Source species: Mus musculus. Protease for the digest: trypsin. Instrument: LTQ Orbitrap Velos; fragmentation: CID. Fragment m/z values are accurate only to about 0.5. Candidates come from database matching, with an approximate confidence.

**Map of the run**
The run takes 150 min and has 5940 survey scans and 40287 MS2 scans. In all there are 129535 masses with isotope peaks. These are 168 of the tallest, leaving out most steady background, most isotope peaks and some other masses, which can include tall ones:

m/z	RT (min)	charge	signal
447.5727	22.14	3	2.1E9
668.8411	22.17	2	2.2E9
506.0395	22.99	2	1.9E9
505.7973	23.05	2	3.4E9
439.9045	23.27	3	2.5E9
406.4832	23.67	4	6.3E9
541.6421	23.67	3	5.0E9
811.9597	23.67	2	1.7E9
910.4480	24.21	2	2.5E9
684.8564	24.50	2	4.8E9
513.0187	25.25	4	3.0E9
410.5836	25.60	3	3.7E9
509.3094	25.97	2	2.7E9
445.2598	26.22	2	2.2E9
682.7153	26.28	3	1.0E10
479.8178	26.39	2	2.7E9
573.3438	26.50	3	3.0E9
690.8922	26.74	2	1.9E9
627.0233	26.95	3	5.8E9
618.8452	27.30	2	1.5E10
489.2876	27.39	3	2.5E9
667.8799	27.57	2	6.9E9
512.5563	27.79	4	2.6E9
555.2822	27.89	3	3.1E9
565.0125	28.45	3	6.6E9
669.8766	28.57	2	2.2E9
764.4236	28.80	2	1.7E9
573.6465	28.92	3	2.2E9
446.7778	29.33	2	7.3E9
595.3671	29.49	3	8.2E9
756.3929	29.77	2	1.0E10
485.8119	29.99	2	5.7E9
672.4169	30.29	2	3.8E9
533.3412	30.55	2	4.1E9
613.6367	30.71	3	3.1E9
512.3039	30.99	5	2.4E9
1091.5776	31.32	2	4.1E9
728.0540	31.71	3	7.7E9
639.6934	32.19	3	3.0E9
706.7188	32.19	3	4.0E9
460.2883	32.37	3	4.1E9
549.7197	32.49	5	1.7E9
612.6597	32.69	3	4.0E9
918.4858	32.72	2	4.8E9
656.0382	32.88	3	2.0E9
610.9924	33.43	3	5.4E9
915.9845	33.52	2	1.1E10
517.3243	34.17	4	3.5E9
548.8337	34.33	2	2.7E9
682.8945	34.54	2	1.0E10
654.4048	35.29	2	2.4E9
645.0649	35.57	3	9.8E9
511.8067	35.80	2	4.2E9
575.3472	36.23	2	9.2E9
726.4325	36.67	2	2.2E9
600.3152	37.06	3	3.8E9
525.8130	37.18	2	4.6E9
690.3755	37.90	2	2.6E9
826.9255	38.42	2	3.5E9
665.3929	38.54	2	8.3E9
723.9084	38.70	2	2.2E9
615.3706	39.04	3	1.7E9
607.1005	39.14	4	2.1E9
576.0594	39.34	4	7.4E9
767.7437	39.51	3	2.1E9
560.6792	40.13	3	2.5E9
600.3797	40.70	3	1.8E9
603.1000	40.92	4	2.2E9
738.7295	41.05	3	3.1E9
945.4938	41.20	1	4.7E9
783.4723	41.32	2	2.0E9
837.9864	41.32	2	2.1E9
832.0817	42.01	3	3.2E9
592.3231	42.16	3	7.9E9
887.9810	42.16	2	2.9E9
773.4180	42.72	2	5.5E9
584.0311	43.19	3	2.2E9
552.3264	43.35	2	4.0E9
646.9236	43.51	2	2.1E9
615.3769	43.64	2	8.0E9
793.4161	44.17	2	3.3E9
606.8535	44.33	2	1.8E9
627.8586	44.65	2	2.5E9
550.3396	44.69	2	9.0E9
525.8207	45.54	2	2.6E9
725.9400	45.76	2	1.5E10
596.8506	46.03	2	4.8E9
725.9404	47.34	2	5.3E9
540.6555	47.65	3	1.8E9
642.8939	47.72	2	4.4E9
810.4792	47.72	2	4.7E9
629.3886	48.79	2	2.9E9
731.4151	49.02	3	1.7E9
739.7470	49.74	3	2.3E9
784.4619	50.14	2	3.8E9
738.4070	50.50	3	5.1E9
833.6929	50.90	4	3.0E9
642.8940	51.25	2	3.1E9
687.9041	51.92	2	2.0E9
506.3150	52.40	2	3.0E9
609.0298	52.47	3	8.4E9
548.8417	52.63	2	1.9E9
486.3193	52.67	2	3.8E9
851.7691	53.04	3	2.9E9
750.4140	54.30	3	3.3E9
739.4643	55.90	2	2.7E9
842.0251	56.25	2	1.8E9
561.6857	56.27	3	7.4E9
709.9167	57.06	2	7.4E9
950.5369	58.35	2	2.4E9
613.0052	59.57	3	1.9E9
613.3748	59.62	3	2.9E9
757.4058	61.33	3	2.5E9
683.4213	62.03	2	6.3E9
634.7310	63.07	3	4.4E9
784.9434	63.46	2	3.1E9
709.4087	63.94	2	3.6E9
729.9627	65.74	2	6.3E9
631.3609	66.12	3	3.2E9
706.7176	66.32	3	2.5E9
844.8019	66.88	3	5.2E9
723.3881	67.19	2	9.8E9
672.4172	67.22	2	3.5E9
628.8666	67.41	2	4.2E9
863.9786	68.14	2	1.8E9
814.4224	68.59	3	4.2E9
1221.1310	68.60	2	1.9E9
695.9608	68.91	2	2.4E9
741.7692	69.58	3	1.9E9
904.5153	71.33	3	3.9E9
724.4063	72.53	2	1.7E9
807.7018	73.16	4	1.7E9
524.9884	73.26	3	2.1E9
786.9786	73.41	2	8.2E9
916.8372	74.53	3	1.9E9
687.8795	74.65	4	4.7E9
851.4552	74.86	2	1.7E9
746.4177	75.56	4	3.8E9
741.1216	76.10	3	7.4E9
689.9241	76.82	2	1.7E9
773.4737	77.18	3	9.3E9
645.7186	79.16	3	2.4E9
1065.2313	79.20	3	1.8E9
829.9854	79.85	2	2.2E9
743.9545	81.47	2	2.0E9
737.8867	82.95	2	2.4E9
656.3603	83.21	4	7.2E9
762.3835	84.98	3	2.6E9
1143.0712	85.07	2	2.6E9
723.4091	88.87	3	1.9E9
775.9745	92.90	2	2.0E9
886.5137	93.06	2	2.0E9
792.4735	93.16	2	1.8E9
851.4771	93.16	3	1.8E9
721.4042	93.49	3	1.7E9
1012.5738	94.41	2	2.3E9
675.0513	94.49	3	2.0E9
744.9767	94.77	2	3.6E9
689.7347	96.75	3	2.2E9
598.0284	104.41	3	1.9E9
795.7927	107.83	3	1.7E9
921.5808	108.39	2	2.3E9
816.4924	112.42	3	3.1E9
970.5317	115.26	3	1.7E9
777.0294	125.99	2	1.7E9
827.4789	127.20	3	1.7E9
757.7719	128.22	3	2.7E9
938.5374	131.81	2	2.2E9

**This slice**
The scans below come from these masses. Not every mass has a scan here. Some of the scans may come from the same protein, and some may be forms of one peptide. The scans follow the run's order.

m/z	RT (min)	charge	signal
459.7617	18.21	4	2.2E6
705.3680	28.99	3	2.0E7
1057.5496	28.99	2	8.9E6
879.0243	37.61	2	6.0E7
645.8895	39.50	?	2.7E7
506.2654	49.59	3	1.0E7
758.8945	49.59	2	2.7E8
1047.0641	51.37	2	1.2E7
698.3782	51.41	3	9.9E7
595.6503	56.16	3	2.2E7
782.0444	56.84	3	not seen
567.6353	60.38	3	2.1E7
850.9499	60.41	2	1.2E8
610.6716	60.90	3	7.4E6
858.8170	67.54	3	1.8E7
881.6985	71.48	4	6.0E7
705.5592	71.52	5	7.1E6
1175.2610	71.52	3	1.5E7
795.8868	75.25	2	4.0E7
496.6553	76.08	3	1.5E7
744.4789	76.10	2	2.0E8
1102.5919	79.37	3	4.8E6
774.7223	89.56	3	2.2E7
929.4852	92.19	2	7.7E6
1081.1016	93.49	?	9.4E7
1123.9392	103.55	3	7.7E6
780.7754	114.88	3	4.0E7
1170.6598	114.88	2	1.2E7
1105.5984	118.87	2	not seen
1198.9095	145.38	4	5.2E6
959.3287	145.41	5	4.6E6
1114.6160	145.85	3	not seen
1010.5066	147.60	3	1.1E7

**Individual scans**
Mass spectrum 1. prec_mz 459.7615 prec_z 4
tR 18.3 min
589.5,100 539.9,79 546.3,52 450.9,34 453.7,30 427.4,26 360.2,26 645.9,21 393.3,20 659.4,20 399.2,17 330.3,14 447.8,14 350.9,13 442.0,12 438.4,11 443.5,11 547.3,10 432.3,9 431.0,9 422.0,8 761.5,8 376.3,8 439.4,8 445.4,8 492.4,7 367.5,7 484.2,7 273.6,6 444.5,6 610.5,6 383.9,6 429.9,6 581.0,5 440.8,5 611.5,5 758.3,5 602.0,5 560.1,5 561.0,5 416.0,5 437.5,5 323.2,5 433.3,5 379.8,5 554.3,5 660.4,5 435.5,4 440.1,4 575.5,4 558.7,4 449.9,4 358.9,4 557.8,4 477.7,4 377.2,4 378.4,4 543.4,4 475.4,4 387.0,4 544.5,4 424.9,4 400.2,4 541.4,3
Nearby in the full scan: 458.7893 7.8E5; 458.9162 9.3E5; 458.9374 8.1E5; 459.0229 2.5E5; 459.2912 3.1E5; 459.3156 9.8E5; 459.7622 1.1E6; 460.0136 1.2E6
Fragment annotation:
| m/z | ion |
|---|---|
| 399.2 | y3 |
| 546.3 | y4 |
| 659.4 | y5 |
| 330.3 | y5++ |
| 758.3 | y6 |
| 427.4 | b6++ |
| 539.9 | b8++ |
| 589.5 | b9++ |
| 645.9 | b10++ |
| 400.2 | y3 isotope |
| 547.3 | y4 isotope |
| 660.4 | y5 isotope |
Proposed sequence: [TMT6plex]-RASHTAPQVLFSHR
P(correct): 99%

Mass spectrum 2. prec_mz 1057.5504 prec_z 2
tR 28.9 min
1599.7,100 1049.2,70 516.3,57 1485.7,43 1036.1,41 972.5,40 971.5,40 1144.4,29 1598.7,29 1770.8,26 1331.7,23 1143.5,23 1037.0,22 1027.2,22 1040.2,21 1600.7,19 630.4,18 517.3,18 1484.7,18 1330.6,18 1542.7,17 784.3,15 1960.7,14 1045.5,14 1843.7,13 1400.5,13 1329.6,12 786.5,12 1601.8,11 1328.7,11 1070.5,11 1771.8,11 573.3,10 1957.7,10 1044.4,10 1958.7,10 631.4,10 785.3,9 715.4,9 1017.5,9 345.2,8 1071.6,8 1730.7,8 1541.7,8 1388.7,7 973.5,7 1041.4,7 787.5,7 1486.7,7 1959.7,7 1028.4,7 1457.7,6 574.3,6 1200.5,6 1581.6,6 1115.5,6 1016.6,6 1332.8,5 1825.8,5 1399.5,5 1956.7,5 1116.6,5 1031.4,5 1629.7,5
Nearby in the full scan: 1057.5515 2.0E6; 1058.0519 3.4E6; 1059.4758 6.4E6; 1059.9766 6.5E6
Fragment annotation:
| m/z | ion |
|---|---|
| 715.4 | y7 |
| 786.5 | y8 |
| 971.5 | y10 |
| 1070.5 | y11 |
| 1330.6 | y13 |
| 1484.7 | y15 |
| 1541.7 | y16 |
| 1598.7 | y17 |
| 1770.8 | y19 |
| 516.3 | b3 |
| 573.3 | b4 |
| 630.4 | b5 |
| 784.3 | b7 |
| 1044.4 | b9 |
| 1143.5 | b10 |
| 1200.5 | b11 |
| 1328.7 | b12 |
| 1399.5 | b13 |
| 1581.6 | y17-NH3 |
| 1825.8 | b18-NH3 |
| 1016.6 | a9 |
| 1115.5 | a10 |
| 517.3 | b3 isotope |
| 631.4 | b5 isotope |
| 785.3 | b7 isotope |
| 787.5 | y8 isotope |
| 1071.6 | y11 isotope |
| 1771.8 | y19 isotope |
Proposed sequence: [TMT6plex]-NGN[Deamidated]GGPGPYVGQAGTATLPR
P(correct): 85%
Not ruled out: [TMT6plex]-N[Deamidated]GNGGPGPYVGQAGTATLPR (15%)
These differ only in where the modification sits.

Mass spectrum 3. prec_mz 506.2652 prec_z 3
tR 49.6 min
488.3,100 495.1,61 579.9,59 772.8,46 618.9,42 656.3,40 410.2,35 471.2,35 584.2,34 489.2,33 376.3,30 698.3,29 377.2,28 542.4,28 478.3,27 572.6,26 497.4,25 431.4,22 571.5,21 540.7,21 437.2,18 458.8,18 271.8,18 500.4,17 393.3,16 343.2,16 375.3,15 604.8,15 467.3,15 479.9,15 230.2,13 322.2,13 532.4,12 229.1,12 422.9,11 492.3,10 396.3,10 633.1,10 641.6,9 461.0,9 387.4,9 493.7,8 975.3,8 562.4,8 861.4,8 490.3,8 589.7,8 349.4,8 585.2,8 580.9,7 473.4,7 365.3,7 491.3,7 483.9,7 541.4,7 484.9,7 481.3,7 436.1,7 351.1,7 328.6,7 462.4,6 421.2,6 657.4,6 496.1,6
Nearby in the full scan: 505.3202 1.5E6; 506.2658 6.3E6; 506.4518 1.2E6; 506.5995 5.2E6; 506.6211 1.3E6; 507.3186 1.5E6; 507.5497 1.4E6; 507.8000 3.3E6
Fragment annotation:
| m/z | ion |
|---|---|
| 322.2 | y2 |
| 437.2 | y3 |
| 584.2 | y4 |
| 698.3 | y5 |
| 861.4 | y6 |
| 431.4 | y6++ |
| 975.3 | y7 |
| 488.3 | y7++ |
| 471.2 | b2 |
| 542.4 | b3 |
| 656.3 | b4 |
| 410.2 | b5++ |
| 467.3 | b6++ |
| 540.7 | b7++ |
| 500.4 | prec-H2O+++ |
| 585.2 | y4 isotope |
| 657.4 | b4 isotope |
Proposed sequence: [TMT6plex]-QLANYNFDFR
P(correct): 99%

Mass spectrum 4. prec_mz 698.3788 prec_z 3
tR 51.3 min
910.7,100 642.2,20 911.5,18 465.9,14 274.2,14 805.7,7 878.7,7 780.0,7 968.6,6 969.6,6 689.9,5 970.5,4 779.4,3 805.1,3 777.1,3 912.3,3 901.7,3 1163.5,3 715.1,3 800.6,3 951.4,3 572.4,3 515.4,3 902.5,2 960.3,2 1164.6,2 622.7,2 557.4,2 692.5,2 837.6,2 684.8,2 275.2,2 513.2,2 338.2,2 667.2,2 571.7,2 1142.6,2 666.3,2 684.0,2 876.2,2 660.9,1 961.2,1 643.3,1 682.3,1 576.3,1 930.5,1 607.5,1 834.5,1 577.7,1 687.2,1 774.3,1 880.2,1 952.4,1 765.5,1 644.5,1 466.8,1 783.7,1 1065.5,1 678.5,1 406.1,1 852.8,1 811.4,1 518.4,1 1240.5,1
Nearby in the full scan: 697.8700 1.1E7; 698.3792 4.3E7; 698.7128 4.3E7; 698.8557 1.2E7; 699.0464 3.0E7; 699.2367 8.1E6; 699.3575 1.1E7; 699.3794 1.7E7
Fragment annotation:
| m/z | ion |
|---|---|
| 274.2 | y2 |
| 951.4 | y8 |
| 1163.5 | y10 |
| 465.9 | b3++ |
| 515.4 | b4++ |
| 622.7 | b6++ |
| 715.1 | b8++ |
| 779.4 | b9++ |
| 910.7 | b11++ |
| 960.3 | b12++ |
| 642.2 | b7-H2O++ or b7-NH3++ |
| 952.4 | y8 isotope |
| 1164.6 | y10 isotope |
Proposed sequence: [TMT6plex]-C[Nethylmaleimide]K[TMT6plex]DVLTGQEFDVR
P(correct): 99%

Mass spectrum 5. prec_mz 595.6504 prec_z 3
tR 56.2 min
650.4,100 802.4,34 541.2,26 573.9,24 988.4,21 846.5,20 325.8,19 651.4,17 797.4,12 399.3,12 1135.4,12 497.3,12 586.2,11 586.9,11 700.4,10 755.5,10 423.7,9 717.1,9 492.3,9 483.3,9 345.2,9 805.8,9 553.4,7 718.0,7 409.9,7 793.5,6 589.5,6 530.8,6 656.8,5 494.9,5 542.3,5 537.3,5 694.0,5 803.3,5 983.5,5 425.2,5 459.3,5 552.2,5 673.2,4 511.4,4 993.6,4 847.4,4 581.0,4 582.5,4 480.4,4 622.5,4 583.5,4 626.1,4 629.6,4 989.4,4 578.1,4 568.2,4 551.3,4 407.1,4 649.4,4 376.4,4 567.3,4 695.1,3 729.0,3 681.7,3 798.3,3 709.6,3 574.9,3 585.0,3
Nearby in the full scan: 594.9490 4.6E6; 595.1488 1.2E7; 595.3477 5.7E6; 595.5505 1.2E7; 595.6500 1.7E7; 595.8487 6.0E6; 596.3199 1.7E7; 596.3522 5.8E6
Fragment annotation:
| m/z | ion |
|---|---|
| 425.2 | y3 |
| 553.4 | y4 |
| 650.4 | y5 |
| 325.8 | y5++ |
| 797.4 | y6 |
| 399.3 | y6++ |
| 983.5 | y7 |
| 492.3 | y7++ |
| 586.2 | b4 |
| 673.2 | b5 |
| 802.4 | b6 |
| 988.4 | b7 |
| 1135.4 | b8 |
| 805.8 | b12++ |
| 651.4 | y5 isotope |
| 798.3 | y6 isotope |
| 803.3 | b6 isotope |
| 989.4 | b7 isotope |
Proposed sequence: [TMT6plex]-ALGDSEWFPQLHR
P(correct): 99%

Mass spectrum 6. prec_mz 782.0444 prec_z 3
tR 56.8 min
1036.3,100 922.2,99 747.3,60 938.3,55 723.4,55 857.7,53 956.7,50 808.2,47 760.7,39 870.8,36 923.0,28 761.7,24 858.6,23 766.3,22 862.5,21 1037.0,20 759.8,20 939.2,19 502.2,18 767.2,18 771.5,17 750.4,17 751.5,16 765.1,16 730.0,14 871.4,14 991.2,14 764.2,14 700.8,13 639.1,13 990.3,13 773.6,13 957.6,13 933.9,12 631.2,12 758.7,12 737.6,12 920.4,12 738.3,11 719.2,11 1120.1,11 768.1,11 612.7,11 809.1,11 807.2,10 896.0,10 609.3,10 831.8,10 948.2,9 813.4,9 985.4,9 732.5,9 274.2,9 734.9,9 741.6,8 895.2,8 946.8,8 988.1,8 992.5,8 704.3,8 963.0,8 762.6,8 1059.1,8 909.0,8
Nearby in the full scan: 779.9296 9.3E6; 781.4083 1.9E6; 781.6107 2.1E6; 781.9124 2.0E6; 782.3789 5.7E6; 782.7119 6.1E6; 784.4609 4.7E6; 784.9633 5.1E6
Fragment annotation:
| m/z | ion |
|---|---|
| 274.2 | y3 |
| 502.2 | y4 |
| 631.2 | y5 |
| 808.2 | b13++ |
| 857.7 | b14++ |
| 922.2 | b15++ |
| 1036.3 | b16++ |
| 723.4 | b17+++ |
| 1120.1 | b18++ |
| 747.3 | b18+++ |
Proposed sequence: [TMT6plex]-HPHDIIDDINSGAVEC[Nethylmaleimide]PAS
P(correct): 90%

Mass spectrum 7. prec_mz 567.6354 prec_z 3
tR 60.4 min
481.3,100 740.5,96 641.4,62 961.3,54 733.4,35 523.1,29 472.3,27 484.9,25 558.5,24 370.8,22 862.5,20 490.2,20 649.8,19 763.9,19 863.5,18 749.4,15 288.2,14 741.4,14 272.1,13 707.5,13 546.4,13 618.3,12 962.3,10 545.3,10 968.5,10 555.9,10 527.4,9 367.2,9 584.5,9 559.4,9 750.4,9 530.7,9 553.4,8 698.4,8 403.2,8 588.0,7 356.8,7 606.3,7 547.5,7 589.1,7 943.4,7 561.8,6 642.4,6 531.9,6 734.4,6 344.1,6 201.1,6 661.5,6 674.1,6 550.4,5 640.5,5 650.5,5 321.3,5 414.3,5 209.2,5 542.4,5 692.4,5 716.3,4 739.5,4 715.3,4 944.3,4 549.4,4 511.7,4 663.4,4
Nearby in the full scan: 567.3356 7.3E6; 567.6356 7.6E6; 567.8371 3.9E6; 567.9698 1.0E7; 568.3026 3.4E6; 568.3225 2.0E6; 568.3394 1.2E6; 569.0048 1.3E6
Fragment annotation:
| m/z | ion |
|---|---|
| 288.2 | y2 |
| 403.2 | y3 |
| 490.2 | y4 |
| 618.3 | y5 |
| 733.4 | y6 |
| 367.2 | y6++ |
| 961.3 | y7 |
| 481.3 | y7++ |
| 530.7 | y8++ |
| 588.0 | y10++ |
| 414.3 | b2 |
| 527.4 | b3 |
| 584.5 | b4 |
| 641.4 | b5 |
| 740.5 | b6 |
| 370.8 | b6++ |
| 968.5 | b7 |
| 484.9 | b7++ |
| 542.4 | b8++ |
| 606.3 | b9++ |
| 649.8 | b10++ |
| 707.5 | b11++ |
| 763.9 | b12++ |
| 715.3 | y6-H2O |
| 716.3 | y6-NH3 |
| 943.4 | y7-H2O |
| 698.4 | b11-H2O++ |
| 472.3 | y7-H2O++ or y4-H2O |
| 642.4 | b5 isotope |
| 734.4 | y6 isotope |
| 741.4 | b6 isotope |
| 944.3 | y7-H2O isotope |
| 962.3 | y7 isotope |
Proposed sequence: [TMT6plex]-IALGGVC[Nethylmaleimide]DQSDIR
P(correct): 99%

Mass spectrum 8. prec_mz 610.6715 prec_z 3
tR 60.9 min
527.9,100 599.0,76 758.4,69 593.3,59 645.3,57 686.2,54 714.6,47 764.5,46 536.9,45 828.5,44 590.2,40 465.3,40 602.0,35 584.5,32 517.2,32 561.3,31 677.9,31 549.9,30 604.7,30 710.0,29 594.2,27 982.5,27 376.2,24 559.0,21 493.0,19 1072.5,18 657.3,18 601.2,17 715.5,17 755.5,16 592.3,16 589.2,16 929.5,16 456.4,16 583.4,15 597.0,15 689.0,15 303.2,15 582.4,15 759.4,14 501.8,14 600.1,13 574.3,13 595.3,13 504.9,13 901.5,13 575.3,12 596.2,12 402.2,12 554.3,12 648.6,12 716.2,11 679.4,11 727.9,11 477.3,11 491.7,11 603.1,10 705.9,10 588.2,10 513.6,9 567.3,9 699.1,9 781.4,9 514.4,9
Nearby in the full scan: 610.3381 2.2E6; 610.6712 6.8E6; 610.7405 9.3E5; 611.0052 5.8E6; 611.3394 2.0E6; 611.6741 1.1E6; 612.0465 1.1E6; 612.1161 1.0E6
Fragment annotation:
| m/z | ion |
|---|---|
| 303.2 | y2 |
| 402.2 | y3 |
| 517.2 | y4 |
| 645.3 | y5 |
| 758.4 | y6 |
| 901.5 | y7 |
| 501.8 | y8++ |
| 559.0 | y9++ |
| 601.2 | b4 |
| 714.6 | b5 |
| 929.5 | b7 |
| 465.3 | b7++ |
| 1072.5 | b8 |
| 536.9 | b8++ |
| 593.3 | b9++ |
| 657.3 | b10++ |
| 764.5 | b12++ |
| 583.4 | b4-H2O |
| 456.4 | b7-H2O++ |
| 527.9 | b8-H2O++ |
| 584.5 | b9-H2O++ |
| 648.6 | b10-H2O++ |
| 828.5 | b6 or b13++ |
| 715.5 | b5 isotope |
| 759.4 | y6 isotope |
Proposed sequence: [TMT6plex]-NLGSINTE[Methyl]LQDVQR
P(correct): 90%

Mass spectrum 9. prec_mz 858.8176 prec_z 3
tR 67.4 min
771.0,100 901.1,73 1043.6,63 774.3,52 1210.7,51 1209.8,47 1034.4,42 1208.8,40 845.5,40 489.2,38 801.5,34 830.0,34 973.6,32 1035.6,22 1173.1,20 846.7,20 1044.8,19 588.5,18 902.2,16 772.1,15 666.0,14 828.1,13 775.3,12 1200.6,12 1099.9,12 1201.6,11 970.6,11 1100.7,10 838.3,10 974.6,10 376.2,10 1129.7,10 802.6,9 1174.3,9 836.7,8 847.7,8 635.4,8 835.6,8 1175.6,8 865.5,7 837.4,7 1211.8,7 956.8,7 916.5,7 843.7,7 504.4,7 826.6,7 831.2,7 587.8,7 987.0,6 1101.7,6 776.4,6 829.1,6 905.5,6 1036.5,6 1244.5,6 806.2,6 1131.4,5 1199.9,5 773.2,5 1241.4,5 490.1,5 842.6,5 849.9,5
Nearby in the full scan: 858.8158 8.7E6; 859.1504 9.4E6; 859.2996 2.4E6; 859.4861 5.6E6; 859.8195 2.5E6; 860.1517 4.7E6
Fragment annotation:
| m/z | ion |
|---|---|
| 376.2 | y1 |
| 504.4 | y2 |
| 635.4 | y3 |
| 845.5 | y5 |
| 916.5 | y6 |
| 973.6 | y7 |
| 666.0 | y8++ |
| 771.0 | y10++ |
| 835.6 | y11++ |
| 901.1 | y12++ |
| 987.0 | y14++ |
| 1043.6 | y15++ |
| 1129.7 | y17++ |
| 489.2 | b3 |
| 774.3 | b6 |
| 1034.4 | b8 |
| 1131.4 | b9 |
| 1244.5 | b10 |
| 801.5 | b11++ |
| 830.0 | b12++ |
| 865.5 | b13++ |
| 970.6 | b15++ |
| 1099.9 | b17++ |
| 826.6 | y11-H2O++ |
| 490.1 | b3 isotope |
| 775.3 | b6 isotope |
| 974.6 | y7 isotope |
Proposed sequence: [TMT6plex]-SGDLGDMEPLK[TMT6plex]GAPLMQK[TMT6plex]
P(correct): 99%

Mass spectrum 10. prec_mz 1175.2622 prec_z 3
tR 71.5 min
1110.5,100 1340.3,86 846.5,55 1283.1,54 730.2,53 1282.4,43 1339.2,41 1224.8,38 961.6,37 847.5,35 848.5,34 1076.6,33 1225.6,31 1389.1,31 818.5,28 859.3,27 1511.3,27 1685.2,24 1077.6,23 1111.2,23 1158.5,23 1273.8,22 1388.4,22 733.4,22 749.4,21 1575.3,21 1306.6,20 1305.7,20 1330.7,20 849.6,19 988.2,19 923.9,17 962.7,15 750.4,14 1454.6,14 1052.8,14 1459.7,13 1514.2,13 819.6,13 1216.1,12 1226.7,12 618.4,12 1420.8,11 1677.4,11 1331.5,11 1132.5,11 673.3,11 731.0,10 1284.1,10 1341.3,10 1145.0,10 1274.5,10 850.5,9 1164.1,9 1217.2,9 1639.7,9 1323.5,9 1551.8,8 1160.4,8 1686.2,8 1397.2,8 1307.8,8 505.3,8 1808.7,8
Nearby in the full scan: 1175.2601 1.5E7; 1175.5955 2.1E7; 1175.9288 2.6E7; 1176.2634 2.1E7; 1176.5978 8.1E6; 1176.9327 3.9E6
Fragment annotation:
| m/z | ion |
|---|---|
| 505.3 | y2 |
| 618.4 | y3 |
| 749.4 | y4 |
| 848.5 | y5 |
| 961.6 | y6 |
| 1076.6 | y7 |
| 1305.7 | y9 |
| 1420.8 | y10 |
| 733.4 | b4 |
| 846.5 | b5 |
| 730.2 | b11++ |
| 859.3 | b13++ |
| 923.9 | b14++ |
| 988.2 | b15++ |
| 1052.8 | b16++ |
| 1110.5 | b17++ |
| 1224.8 | b19++ |
| 1282.4 | b20++ |
| 1388.4 | b22++ |
| 818.5 | a5 |
| 1158.5 | b18-NH3++ or b18-H2O++ |
| 1216.1 | b19-NH3++ or b19-H2O++ |
| 847.5 | b5 isotope |
| 849.6 | y5 isotope |
| 962.7 | y6 isotope |
| 1077.6 | y7 isotope |
| 1306.6 | y9 isotope |
Proposed sequence: [TMT6plex]-RIPHIPGTLEDEEEEEDNDDIVMLEK[TMT6plex]
P(correct): 99%

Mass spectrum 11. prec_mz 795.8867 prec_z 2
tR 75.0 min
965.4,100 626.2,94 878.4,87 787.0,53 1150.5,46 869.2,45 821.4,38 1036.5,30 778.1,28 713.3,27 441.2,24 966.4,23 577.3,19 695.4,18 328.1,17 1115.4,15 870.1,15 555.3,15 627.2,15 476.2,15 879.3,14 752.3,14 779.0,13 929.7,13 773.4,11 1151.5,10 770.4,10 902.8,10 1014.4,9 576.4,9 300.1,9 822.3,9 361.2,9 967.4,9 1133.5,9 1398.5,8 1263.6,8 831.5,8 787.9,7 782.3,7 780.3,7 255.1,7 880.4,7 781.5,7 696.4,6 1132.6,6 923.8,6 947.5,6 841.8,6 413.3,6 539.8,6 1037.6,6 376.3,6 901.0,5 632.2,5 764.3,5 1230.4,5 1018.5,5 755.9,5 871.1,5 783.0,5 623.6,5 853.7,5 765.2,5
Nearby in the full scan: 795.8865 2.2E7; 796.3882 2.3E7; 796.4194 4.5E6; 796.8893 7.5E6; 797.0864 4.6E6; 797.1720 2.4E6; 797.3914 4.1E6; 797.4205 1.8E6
Fragment annotation:
| m/z | ion |
|---|---|
| 361.2 | y3 |
| 476.2 | y4 |
| 577.3 | y5 |
| 821.4 | y7 |
| 878.4 | y8 |
| 965.4 | y9 |
| 1036.5 | y10 |
| 1150.5 | y11 |
| 1263.6 | y12 |
| 632.2 | y12++ |
| 328.1 | b2 |
| 441.2 | b3 |
| 555.3 | b4 |
| 626.2 | b5 |
| 713.3 | b6 |
| 770.4 | b7 |
| 1014.4 | b9 |
| 1115.4 | b10 |
| 1230.4 | b11 |
| 947.5 | y9-H2O |
| 1018.5 | y10-H2O |
| 1132.6 | y11-H2O |
| 1133.5 | y11-NH3 |
| 695.4 | b6-H2O |
| 752.3 | b7-H2O |
| 300.1 | a2 |
| 413.3 | a3 |
| 787.0 | prec-H2O++ |
| 627.2 | b5 isotope |
| 696.4 | b6-H2O isotope |
| 822.3 | y7 isotope |
| 879.3 | y8 isotope |
| 966.4 | y9 isotope |
| 1037.6 | y10 isotope |
| 1151.5 | y11 isotope |
Proposed sequence: C[Nethylmaleimide]VINASGPFTDSVR
P(correct): 99%

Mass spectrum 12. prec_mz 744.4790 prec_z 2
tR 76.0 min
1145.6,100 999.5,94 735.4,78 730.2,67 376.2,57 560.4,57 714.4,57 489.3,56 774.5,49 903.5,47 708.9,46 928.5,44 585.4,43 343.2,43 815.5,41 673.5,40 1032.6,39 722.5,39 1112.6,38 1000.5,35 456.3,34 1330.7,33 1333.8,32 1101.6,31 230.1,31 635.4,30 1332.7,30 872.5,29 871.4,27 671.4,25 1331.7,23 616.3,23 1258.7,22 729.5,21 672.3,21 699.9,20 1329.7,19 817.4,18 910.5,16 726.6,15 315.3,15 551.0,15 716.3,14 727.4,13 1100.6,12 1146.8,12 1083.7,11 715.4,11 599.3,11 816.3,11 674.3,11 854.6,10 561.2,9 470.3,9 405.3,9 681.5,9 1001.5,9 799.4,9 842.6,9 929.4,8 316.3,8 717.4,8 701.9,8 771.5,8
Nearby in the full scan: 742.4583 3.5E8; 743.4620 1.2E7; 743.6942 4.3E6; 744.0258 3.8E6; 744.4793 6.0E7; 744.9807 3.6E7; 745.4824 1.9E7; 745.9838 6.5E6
Fragment annotation:
| m/z | ion |
|---|---|
| 376.2 | y1 |
| 489.3 | y2 |
| 560.4 | y3 |
| 673.5 | y4 |
| 774.5 | y5 |
| 903.5 | y6 |
| 1032.6 | y7 |
| 1145.6 | y8 |
| 343.2 | b1 |
| 456.3 | b2 |
| 585.4 | b3 |
| 714.4 | b4 |
| 815.5 | b5 |
| 928.5 | b6 |
| 999.5 | b7 |
| 1112.6 | b8 |
| 910.5 | b6-H2O |
| 315.3 | a1 |
| 735.4 | prec-H2O++ |
| 561.2 | y3 isotope |
| 674.3 | y4 isotope |
| 715.4 | b4 isotope |
| 816.3 | b5 isotope |
| 929.4 | b6 isotope |
| 1000.5 | b7 isotope |
| 1146.8 | y8 isotope |
Proposed sequence: [TMT6plex]-IIEETLALK[TMT6plex]
P(correct): 99%

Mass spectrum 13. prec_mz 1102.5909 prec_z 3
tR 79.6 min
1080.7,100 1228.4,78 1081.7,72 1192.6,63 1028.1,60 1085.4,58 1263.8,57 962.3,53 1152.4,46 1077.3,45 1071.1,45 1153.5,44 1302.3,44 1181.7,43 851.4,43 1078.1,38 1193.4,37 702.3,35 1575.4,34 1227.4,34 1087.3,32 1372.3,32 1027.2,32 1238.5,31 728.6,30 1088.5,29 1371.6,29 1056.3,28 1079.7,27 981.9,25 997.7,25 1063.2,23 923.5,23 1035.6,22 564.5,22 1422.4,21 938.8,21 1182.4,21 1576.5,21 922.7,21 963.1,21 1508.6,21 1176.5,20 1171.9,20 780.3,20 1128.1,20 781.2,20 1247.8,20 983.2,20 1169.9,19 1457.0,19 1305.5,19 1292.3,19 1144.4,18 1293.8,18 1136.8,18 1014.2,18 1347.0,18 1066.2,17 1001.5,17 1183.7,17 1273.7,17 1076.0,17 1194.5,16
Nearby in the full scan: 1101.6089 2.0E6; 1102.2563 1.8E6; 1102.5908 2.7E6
Fragment annotation:
| m/z | ion |
|---|---|
| 780.3 | y5 |
| 851.4 | y6 |
| 1152.4 | y9 |
| 1181.7 | y18++ |
| 1238.5 | y19++ |
| 702.3 | b4 |
| 1001.5 | b7 |
| 728.6 | b9++ |
| 962.3 | b13++ |
| 1028.1 | b14++ |
| 1128.1 | b16++ |
| 1192.6 | b17++ |
| 1228.4 | b18++ |
| 1263.8 | b19++ |
| 1371.6 | b21++ |
| 1422.4 | b22++ |
| 1293.8 | y20-H2O++ |
| 983.2 | y23+++ or b7-H2O |
Proposed sequence: [TMT6plex]-EVEDELGPK[TMT6plex]PQ[Deamidated]LEMVTEAATDTSK[TMT6plex]
P(correct): 90%

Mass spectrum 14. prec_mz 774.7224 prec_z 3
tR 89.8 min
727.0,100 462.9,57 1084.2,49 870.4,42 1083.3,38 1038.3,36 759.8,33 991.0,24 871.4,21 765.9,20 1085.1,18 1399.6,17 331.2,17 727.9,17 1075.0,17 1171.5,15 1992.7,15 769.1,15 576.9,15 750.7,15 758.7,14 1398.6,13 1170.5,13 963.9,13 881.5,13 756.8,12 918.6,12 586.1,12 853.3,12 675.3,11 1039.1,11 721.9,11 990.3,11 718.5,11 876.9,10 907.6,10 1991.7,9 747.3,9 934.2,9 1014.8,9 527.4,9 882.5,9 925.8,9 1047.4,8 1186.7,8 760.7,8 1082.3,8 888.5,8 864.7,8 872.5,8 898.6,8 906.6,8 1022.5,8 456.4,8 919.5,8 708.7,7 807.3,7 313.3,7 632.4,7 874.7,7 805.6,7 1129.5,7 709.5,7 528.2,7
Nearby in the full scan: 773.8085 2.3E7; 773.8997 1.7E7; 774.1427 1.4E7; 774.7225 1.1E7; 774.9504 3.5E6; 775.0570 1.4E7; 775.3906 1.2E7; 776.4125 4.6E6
Fragment annotation:
| m/z | ion |
|---|---|
| 331.2 | y2 |
| 462.9 | y7++ |
| 727.0 | y12++ |
| 898.6 | y14++ |
| 934.2 | y15++ |
| 990.3 | y16++ |
| 456.4 | b2 |
| 527.4 | b3 |
| 870.4 | b5 |
| 1170.5 | b8 |
| 586.1 | b8++ |
| 1398.6 | b10 |
| 750.7 | b11++ |
| 1991.7 | b15 |
| 313.3 | y2-H2O |
| 675.3 | y5-NH3 |
| 906.6 | y7-H2O |
| 1022.5 | y8-NH3 |
| 632.4 | y10-H2O++ |
| 576.9 | y9++ or b8-H2O++ |
| 769.1 | prec-H2O+++ |
| 871.4 | b5 isotope |
Proposed sequence: [TMT6plex]-LLAC[Nethylmaleimide]DGNEIDTMFVDRR
P(correct): 99%

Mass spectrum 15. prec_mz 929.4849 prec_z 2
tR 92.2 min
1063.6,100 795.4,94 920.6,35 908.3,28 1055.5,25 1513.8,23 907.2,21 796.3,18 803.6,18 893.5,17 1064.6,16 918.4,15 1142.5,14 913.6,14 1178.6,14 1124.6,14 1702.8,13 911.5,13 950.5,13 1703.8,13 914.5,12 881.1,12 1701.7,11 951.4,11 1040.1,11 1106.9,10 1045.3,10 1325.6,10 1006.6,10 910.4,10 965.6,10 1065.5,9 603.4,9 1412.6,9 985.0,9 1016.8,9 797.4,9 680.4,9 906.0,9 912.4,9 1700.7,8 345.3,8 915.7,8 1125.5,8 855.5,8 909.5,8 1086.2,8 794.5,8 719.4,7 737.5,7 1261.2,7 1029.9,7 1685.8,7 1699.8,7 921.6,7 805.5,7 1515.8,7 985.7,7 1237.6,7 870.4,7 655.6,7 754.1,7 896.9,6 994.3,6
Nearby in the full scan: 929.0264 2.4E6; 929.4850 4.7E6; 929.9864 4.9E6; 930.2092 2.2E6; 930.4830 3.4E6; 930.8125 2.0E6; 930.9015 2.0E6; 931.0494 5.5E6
Fragment annotation:
| m/z | ion |
|---|---|
| 603.4 | y5 |
| 950.5 | y8 |
| 1063.6 | y9 |
| 1178.6 | y10 |
| 1325.6 | y11 |
| 1412.6 | y12 |
| 1513.8 | y13 |
| 345.3 | b1 |
| 680.4 | b4 |
| 795.4 | b5 |
| 1055.5 | b7 |
| 1142.5 | b8 |
| 1124.6 | b8-H2O |
| 1237.6 | b9-H2O |
| 920.6 | prec-H2O++ |
| 796.3 | b5 isotope |
| 1064.6 | y9 isotope |
| 1125.5 | b8-H2O isotope |
Proposed sequence: [TMT6plex]-DTSFDLFSISNINR
P(correct): 99%

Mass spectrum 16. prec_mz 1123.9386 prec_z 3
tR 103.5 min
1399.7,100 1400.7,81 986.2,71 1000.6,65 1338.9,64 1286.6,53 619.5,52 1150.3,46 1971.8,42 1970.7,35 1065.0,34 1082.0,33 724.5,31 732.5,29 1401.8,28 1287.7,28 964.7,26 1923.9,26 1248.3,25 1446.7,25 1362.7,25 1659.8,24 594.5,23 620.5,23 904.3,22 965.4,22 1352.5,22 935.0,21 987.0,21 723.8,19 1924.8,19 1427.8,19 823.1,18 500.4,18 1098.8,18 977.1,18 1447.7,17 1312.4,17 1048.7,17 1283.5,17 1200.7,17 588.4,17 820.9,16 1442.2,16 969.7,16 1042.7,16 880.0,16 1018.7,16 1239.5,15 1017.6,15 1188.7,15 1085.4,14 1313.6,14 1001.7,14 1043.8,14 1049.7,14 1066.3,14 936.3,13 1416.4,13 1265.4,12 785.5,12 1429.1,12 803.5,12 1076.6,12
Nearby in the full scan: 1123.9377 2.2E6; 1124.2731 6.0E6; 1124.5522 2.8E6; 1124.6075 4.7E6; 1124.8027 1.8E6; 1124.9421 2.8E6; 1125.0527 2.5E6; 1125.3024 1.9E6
Fragment annotation:
| m/z | ion |
|---|---|
| 619.5 | y5 |
| 732.5 | y6 |
| 1076.6 | y9 |
| 1446.7 | y13 |
| 723.8 | y13++ |
| 1970.7 | y18 |
| 986.2 | y18++ |
| 1042.7 | y19++ |
| 588.4 | b4 |
| 803.5 | b6 |
| 904.3 | b7 |
| 1017.6 | b8 |
| 1286.6 | b11 |
| 1399.7 | b12 |
| 1923.9 | b17 |
| 820.9 | y15-H2O++ |
| 977.1 | y18-H2O++ |
| 620.5 | y5 isotope |
| 1287.7 | b11 isotope |
| 1400.7 | b12 isotope |
| 1447.7 | y13 isotope |
| 1924.8 | b17 isotope |
| 1971.8 | y18 isotope |
Proposed sequence: [TMT6plex]-GTSLQSTILGVIPNTPDPASDTQDLPPLHR
P(correct): 90%

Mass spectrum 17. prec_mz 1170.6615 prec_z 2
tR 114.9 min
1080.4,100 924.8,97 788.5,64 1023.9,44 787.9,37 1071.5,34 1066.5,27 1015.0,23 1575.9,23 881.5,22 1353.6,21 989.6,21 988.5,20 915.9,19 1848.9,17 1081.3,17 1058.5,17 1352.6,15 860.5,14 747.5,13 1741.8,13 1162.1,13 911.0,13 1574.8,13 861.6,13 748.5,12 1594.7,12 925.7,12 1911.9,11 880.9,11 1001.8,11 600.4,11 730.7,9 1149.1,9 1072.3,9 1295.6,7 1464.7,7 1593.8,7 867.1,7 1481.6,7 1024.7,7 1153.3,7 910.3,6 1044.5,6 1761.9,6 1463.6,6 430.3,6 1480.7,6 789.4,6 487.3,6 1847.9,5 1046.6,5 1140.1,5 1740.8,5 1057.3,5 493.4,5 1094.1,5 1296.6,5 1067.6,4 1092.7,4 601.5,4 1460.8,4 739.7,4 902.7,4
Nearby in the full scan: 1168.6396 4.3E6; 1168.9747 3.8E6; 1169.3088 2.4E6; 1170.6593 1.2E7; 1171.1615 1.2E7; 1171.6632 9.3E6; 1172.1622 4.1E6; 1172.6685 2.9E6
Fragment annotation:
| m/z | ion |
|---|---|
| 493.4 | y4 |
| 881.5 | y7 |
| 1295.6 | y9 |
| 1352.6 | y10 |
| 1480.7 | y11 |
| 1593.8 | y12 |
| 1740.8 | y13 |
| 430.3 | b2 |
| 487.3 | b3 |
| 600.4 | b4 |
| 747.5 | b5 |
| 860.5 | b6 |
| 988.5 | b7 |
| 730.7 | b10++ |
| 1574.8 | b11 |
| 787.9 | b11++ |
| 880.9 | b12++ |
| 1847.9 | b13 |
| 924.8 | b13++ |
| 1023.9 | b15++ |
| 1080.4 | b16++ |
| 1463.6 | y11-NH3 |
| 1575.9 | y12-H2O |
| 601.5 | b4 isotope |
| 1296.6 | y9 isotope |
| 1464.7 | y11-NH3 isotope |
| 1481.6 | y11 isotope |
Proposed sequence: [TMT6plex]-TVGLFLQGGK[TMT6plex]DWSPTLY
P(correct): 99%

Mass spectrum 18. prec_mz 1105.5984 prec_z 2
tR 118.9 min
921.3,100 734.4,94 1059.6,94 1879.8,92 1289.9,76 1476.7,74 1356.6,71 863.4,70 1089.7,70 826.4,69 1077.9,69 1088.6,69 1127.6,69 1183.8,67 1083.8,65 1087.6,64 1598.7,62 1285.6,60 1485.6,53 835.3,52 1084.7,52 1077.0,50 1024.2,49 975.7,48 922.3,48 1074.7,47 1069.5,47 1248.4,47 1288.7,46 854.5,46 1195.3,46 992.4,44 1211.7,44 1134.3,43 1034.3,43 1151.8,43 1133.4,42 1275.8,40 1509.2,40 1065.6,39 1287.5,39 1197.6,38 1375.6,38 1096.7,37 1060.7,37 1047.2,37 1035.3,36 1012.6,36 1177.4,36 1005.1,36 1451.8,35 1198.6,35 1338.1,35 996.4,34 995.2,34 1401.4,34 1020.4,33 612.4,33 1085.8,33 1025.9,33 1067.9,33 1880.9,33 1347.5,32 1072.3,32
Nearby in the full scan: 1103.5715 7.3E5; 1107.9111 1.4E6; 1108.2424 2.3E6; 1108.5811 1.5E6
Fragment annotation:
| m/z | ion |
|---|---|
| 1127.6 | y10 |
| 1285.6 | y12 |
| 1356.6 | y13 |
| 1485.6 | y14 |
| 1598.7 | y15 |
| 1879.8 | y18 |
| 612.4 | b4 |
| 854.5 | b6 |
| 1012.6 | b8 |
| 1211.7 | b11 |
| 1096.7 | prec-H2O++ |
| 1880.9 | y18 isotope |
Proposed sequence: [TMT6plex]-TPAILEASAGAIQNLC[Nethylmaleimide]AGR
P(correct): 90%

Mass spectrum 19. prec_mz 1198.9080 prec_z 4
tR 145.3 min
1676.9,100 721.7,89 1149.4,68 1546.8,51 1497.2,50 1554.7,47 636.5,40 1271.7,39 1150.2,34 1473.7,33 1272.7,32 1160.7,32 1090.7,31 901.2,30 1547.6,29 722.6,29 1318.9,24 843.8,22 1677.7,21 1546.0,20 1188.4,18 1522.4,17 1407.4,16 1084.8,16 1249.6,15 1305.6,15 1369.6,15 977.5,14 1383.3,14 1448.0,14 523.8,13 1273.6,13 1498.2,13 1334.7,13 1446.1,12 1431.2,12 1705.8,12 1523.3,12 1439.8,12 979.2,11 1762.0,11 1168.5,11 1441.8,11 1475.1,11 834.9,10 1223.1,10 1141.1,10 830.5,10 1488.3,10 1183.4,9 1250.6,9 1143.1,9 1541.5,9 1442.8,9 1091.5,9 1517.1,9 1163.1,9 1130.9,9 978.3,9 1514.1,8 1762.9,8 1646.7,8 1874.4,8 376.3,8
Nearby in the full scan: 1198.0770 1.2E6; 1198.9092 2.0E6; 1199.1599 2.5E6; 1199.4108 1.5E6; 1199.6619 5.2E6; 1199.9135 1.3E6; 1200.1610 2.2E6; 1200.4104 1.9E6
Fragment annotation:
| m/z | ion |
|---|---|
| 376.3 | y1 |
| 1271.7 | y7 |
| 636.5 | y7++ |
| 1441.8 | y9 |
| 721.7 | y9++ |
| 843.8 | y11++ |
| 901.2 | y12++ |
| 1446.1 | y35+++ |
| 830.5 | b5 |
| 977.5 | b6 |
| 1090.7 | b7 |
| 1084.8 | b17++ |
| 1149.4 | b18++ |
| 1318.9 | b21++ |
| 1497.2 | b24++ |
| 1554.7 | b25++ |
| 1874.4 | b31++ |
| 978.3 | b6 isotope |
| 1091.5 | b7 isotope |
| 1272.7 | y7 isotope |
| 1442.8 | y9 isotope |
Proposed sequence: [TMT6plex]-C[Nethylmaleimide]SEGVFLLTTTPRPVIVEPLEQLDDEDGLPEK[TMT6plex]LAQK[TMT6plex]
P(correct): 90%

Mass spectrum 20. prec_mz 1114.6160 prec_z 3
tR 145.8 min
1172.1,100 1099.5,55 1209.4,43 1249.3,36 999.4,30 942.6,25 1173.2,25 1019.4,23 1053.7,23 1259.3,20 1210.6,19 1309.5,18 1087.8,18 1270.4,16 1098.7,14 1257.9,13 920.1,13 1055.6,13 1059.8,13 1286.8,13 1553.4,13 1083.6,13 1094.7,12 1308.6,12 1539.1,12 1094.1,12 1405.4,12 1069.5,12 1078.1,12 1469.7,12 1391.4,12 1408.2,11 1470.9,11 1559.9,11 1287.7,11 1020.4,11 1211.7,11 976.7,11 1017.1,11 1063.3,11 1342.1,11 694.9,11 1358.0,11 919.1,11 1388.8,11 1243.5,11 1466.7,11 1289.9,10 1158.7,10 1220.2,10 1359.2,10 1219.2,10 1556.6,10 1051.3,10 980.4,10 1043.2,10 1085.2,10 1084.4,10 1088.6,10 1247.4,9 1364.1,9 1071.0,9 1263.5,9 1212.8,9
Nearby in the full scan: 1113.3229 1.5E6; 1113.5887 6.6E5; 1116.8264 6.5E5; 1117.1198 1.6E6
Fragment annotation: nothing assigned
Proposed sequence: no peptide assigned

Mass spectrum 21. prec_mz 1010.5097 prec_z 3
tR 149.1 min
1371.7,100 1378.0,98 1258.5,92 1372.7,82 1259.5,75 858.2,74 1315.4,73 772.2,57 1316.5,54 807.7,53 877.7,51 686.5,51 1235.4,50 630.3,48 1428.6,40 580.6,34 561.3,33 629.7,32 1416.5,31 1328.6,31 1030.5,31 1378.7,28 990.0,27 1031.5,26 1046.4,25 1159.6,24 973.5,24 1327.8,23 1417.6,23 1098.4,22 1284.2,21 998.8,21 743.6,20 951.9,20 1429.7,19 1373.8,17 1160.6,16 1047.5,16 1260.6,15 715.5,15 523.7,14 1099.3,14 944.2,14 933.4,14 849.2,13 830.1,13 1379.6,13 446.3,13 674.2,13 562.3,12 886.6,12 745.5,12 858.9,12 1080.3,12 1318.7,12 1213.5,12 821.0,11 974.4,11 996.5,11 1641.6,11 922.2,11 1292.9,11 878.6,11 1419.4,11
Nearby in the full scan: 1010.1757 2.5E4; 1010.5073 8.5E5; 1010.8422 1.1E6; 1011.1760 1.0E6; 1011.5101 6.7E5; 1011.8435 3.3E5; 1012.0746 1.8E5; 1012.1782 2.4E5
Fragment annotation:
| m/z | ion |
|---|---|
| 446.3 | y4 |
| 561.3 | y5 |
| 674.2 | y6 |
| 745.5 | y7 |
| 973.5 | y8 |
| 1030.5 | y9 |
| 1258.5 | y10 |
| 1315.4 | y11 |
| 1416.5 | y12 |
| 830.1 | y16++ |
| 933.4 | b6 |
| 1046.4 | b7 |
| 1159.6 | b8 |
| 1371.7 | b10 |
| 772.2 | b13++ |
| 807.7 | b14++ |
| 858.2 | b15++ |
| 1235.4 | b21++ |
| 1378.0 | b24++ |
| 1641.6 | y16-NH3 |
| 821.0 | y16-H2O++ |
| 629.7 | y10++ or b9++ |
| 886.6 | b16++ or y17++ |
| 1292.9 | y24++ or b22++ |
| 1428.6 | b11 or b25++ |
| 562.3 | y5 isotope |
| 974.4 | y8 isotope |
| 1047.5 | b7 isotope |
| 1160.6 | b8 isotope |
| 1259.5 | y10 isotope |
| 1316.5 | y11 isotope |
| 1372.7 | b10 isotope |
| 1417.6 | y12 isotope |
Proposed sequence: [TMT6plex]-NTPEFDILVIGGGATGC[Nethylmaleimide]GC[Nethylmaleimide]ALDAVTR
P(correct): 99%

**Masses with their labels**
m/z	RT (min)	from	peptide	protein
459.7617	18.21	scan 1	[TMT6plex]-RASHTAPQVLFSHR	Arpc2
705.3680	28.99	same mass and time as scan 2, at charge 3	[TMT6plex]-NGN[Deamidated]GGPGPYVGQAGTATLPR (site uncertain)	Ctnnd1
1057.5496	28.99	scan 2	[TMT6plex]-NGN[Deamidated]GGPGPYVGQAGTATLPR (site uncertain)	Ctnnd1
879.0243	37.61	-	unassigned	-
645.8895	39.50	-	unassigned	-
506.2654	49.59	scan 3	[TMT6plex]-QLANYNFDFR	Abhd16a
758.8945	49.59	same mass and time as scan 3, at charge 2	[TMT6plex]-QLANYNFDFR	Abhd16a
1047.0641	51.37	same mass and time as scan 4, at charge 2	[TMT6plex]-C[Nethylmaleimide]K[TMT6plex]DVLTGQEFDVR	Gpd2
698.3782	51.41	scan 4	[TMT6plex]-C[Nethylmaleimide]K[TMT6plex]DVLTGQEFDVR	Gpd2
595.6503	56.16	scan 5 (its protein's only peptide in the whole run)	[TMT6plex]-ALGDSEWFPQLHR	Sbf2 (rests on one peptide)
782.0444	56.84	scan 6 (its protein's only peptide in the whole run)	[TMT6plex]-HPHDIIDDINSGAVEC[Nethylmaleimide]PAS	Rpl12 (rests on one peptide)
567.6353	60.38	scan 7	[TMT6plex]-IALGGVC[Nethylmaleimide]DQSDIR	Lonp2
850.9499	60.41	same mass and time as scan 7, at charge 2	[TMT6plex]-IALGGVC[Nethylmaleimide]DQSDIR	Lonp2
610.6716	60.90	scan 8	[TMT6plex]-NLGSINTE[Methyl]LQDVQR	Sec22b
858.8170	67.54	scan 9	[TMT6plex]-SGDLGDMEPLK[TMT6plex]GAPLMQK[TMT6plex]	Ctnnd1
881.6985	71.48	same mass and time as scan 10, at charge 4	[TMT6plex]-RIPHIPGTLEDEEEEEDNDDIVMLEK[TMT6plex]	Lonp2
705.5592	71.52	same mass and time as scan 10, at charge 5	[TMT6plex]-RIPHIPGTLEDEEEEEDNDDIVMLEK[TMT6plex]	Lonp2
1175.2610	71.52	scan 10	[TMT6plex]-RIPHIPGTLEDEEEEEDNDDIVMLEK[TMT6plex]	Lonp2
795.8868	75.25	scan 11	C[Nethylmaleimide]VINASGPFTDSVR	Gpd2
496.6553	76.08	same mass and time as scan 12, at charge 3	[TMT6plex]-IIEETLALK[TMT6plex]	Arpc2
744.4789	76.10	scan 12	[TMT6plex]-IIEETLALK[TMT6plex]	Arpc2
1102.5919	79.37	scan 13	[TMT6plex]-EVEDELGPK[TMT6plex]PQ[Deamidated]LEMVTEAATDTSK[TMT6plex]	Lonp1
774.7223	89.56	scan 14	[TMT6plex]-LLAC[Nethylmaleimide]DGNEIDTMFVDRR	Abhd16a
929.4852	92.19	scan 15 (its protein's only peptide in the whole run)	[TMT6plex]-DTSFDLFSISNINR	Thbs2 (rests on one peptide)
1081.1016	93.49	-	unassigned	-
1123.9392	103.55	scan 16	[TMT6plex]-GTSLQSTILGVIPNTPDPASDTQDLPPLHR	Lonp2
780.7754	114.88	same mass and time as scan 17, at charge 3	[TMT6plex]-TVGLFLQGGK[TMT6plex]DWSPTLY	Gpd2
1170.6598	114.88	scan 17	[TMT6plex]-TVGLFLQGGK[TMT6plex]DWSPTLY	Gpd2
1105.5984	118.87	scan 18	[TMT6plex]-TPAILEASAGAIQNLC[Nethylmaleimide]AGR	Ctnnd1
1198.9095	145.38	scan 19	[TMT6plex]-C[Nethylmaleimide]SEGVFLLTTTPRPVIVEPLEQLDDEDGLPEK[TMT6plex]LAQK[TMT6plex]	Sfpq
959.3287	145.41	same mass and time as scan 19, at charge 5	[TMT6plex]-C[Nethylmaleimide]SEGVFLLTTTPRPVIVEPLEQLDDEDGLPEK[TMT6plex]LAQK[TMT6plex]	Sfpq
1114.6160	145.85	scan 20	unassigned	-
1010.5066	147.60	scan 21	[TMT6plex]-NTPEFDILVIGGGATGC[Nethylmaleimide]GC[Nethylmaleimide]ALDAVTR	Gpd2

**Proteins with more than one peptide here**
- Scans 1 and 12: 2 peptides of Actin-related protein 2/3 complex subunit 2 (Arpc2, Q9CVB6). These scans cover residues 10-18 and 190-203 of its 300 residues.
- Scans 2, 9 and 18: 3 peptides of Catenin delta-1 (Ctnnd1, P30999). These scans cover residues 185-204, 677-695 and 920-937 of its 938 residues.
- Scans 3 and 14: 2 peptides of Phosphatidylserine lipase ABHD16A (Abhd16a, Q9Z1Q2). These scans cover residues 145-154 and 255-271 of its 558 residues.
- Scans 4, 11, 17 and 21: 4 peptides of Glycerol-3-phosphate dehydrogenase, mitochondrial (Gpd2, Q64521). These scans cover residues 66-91, 270-282, 285-298 and 464-480 of its 727 residues.
- Scans 7, 10 and 16: 3 peptides of Lon protease homolog 2, peroxisomal (Lonp2, Q9DBN5). These scans cover residues 49-78, 250-275 and 399-411 of its 852 residues.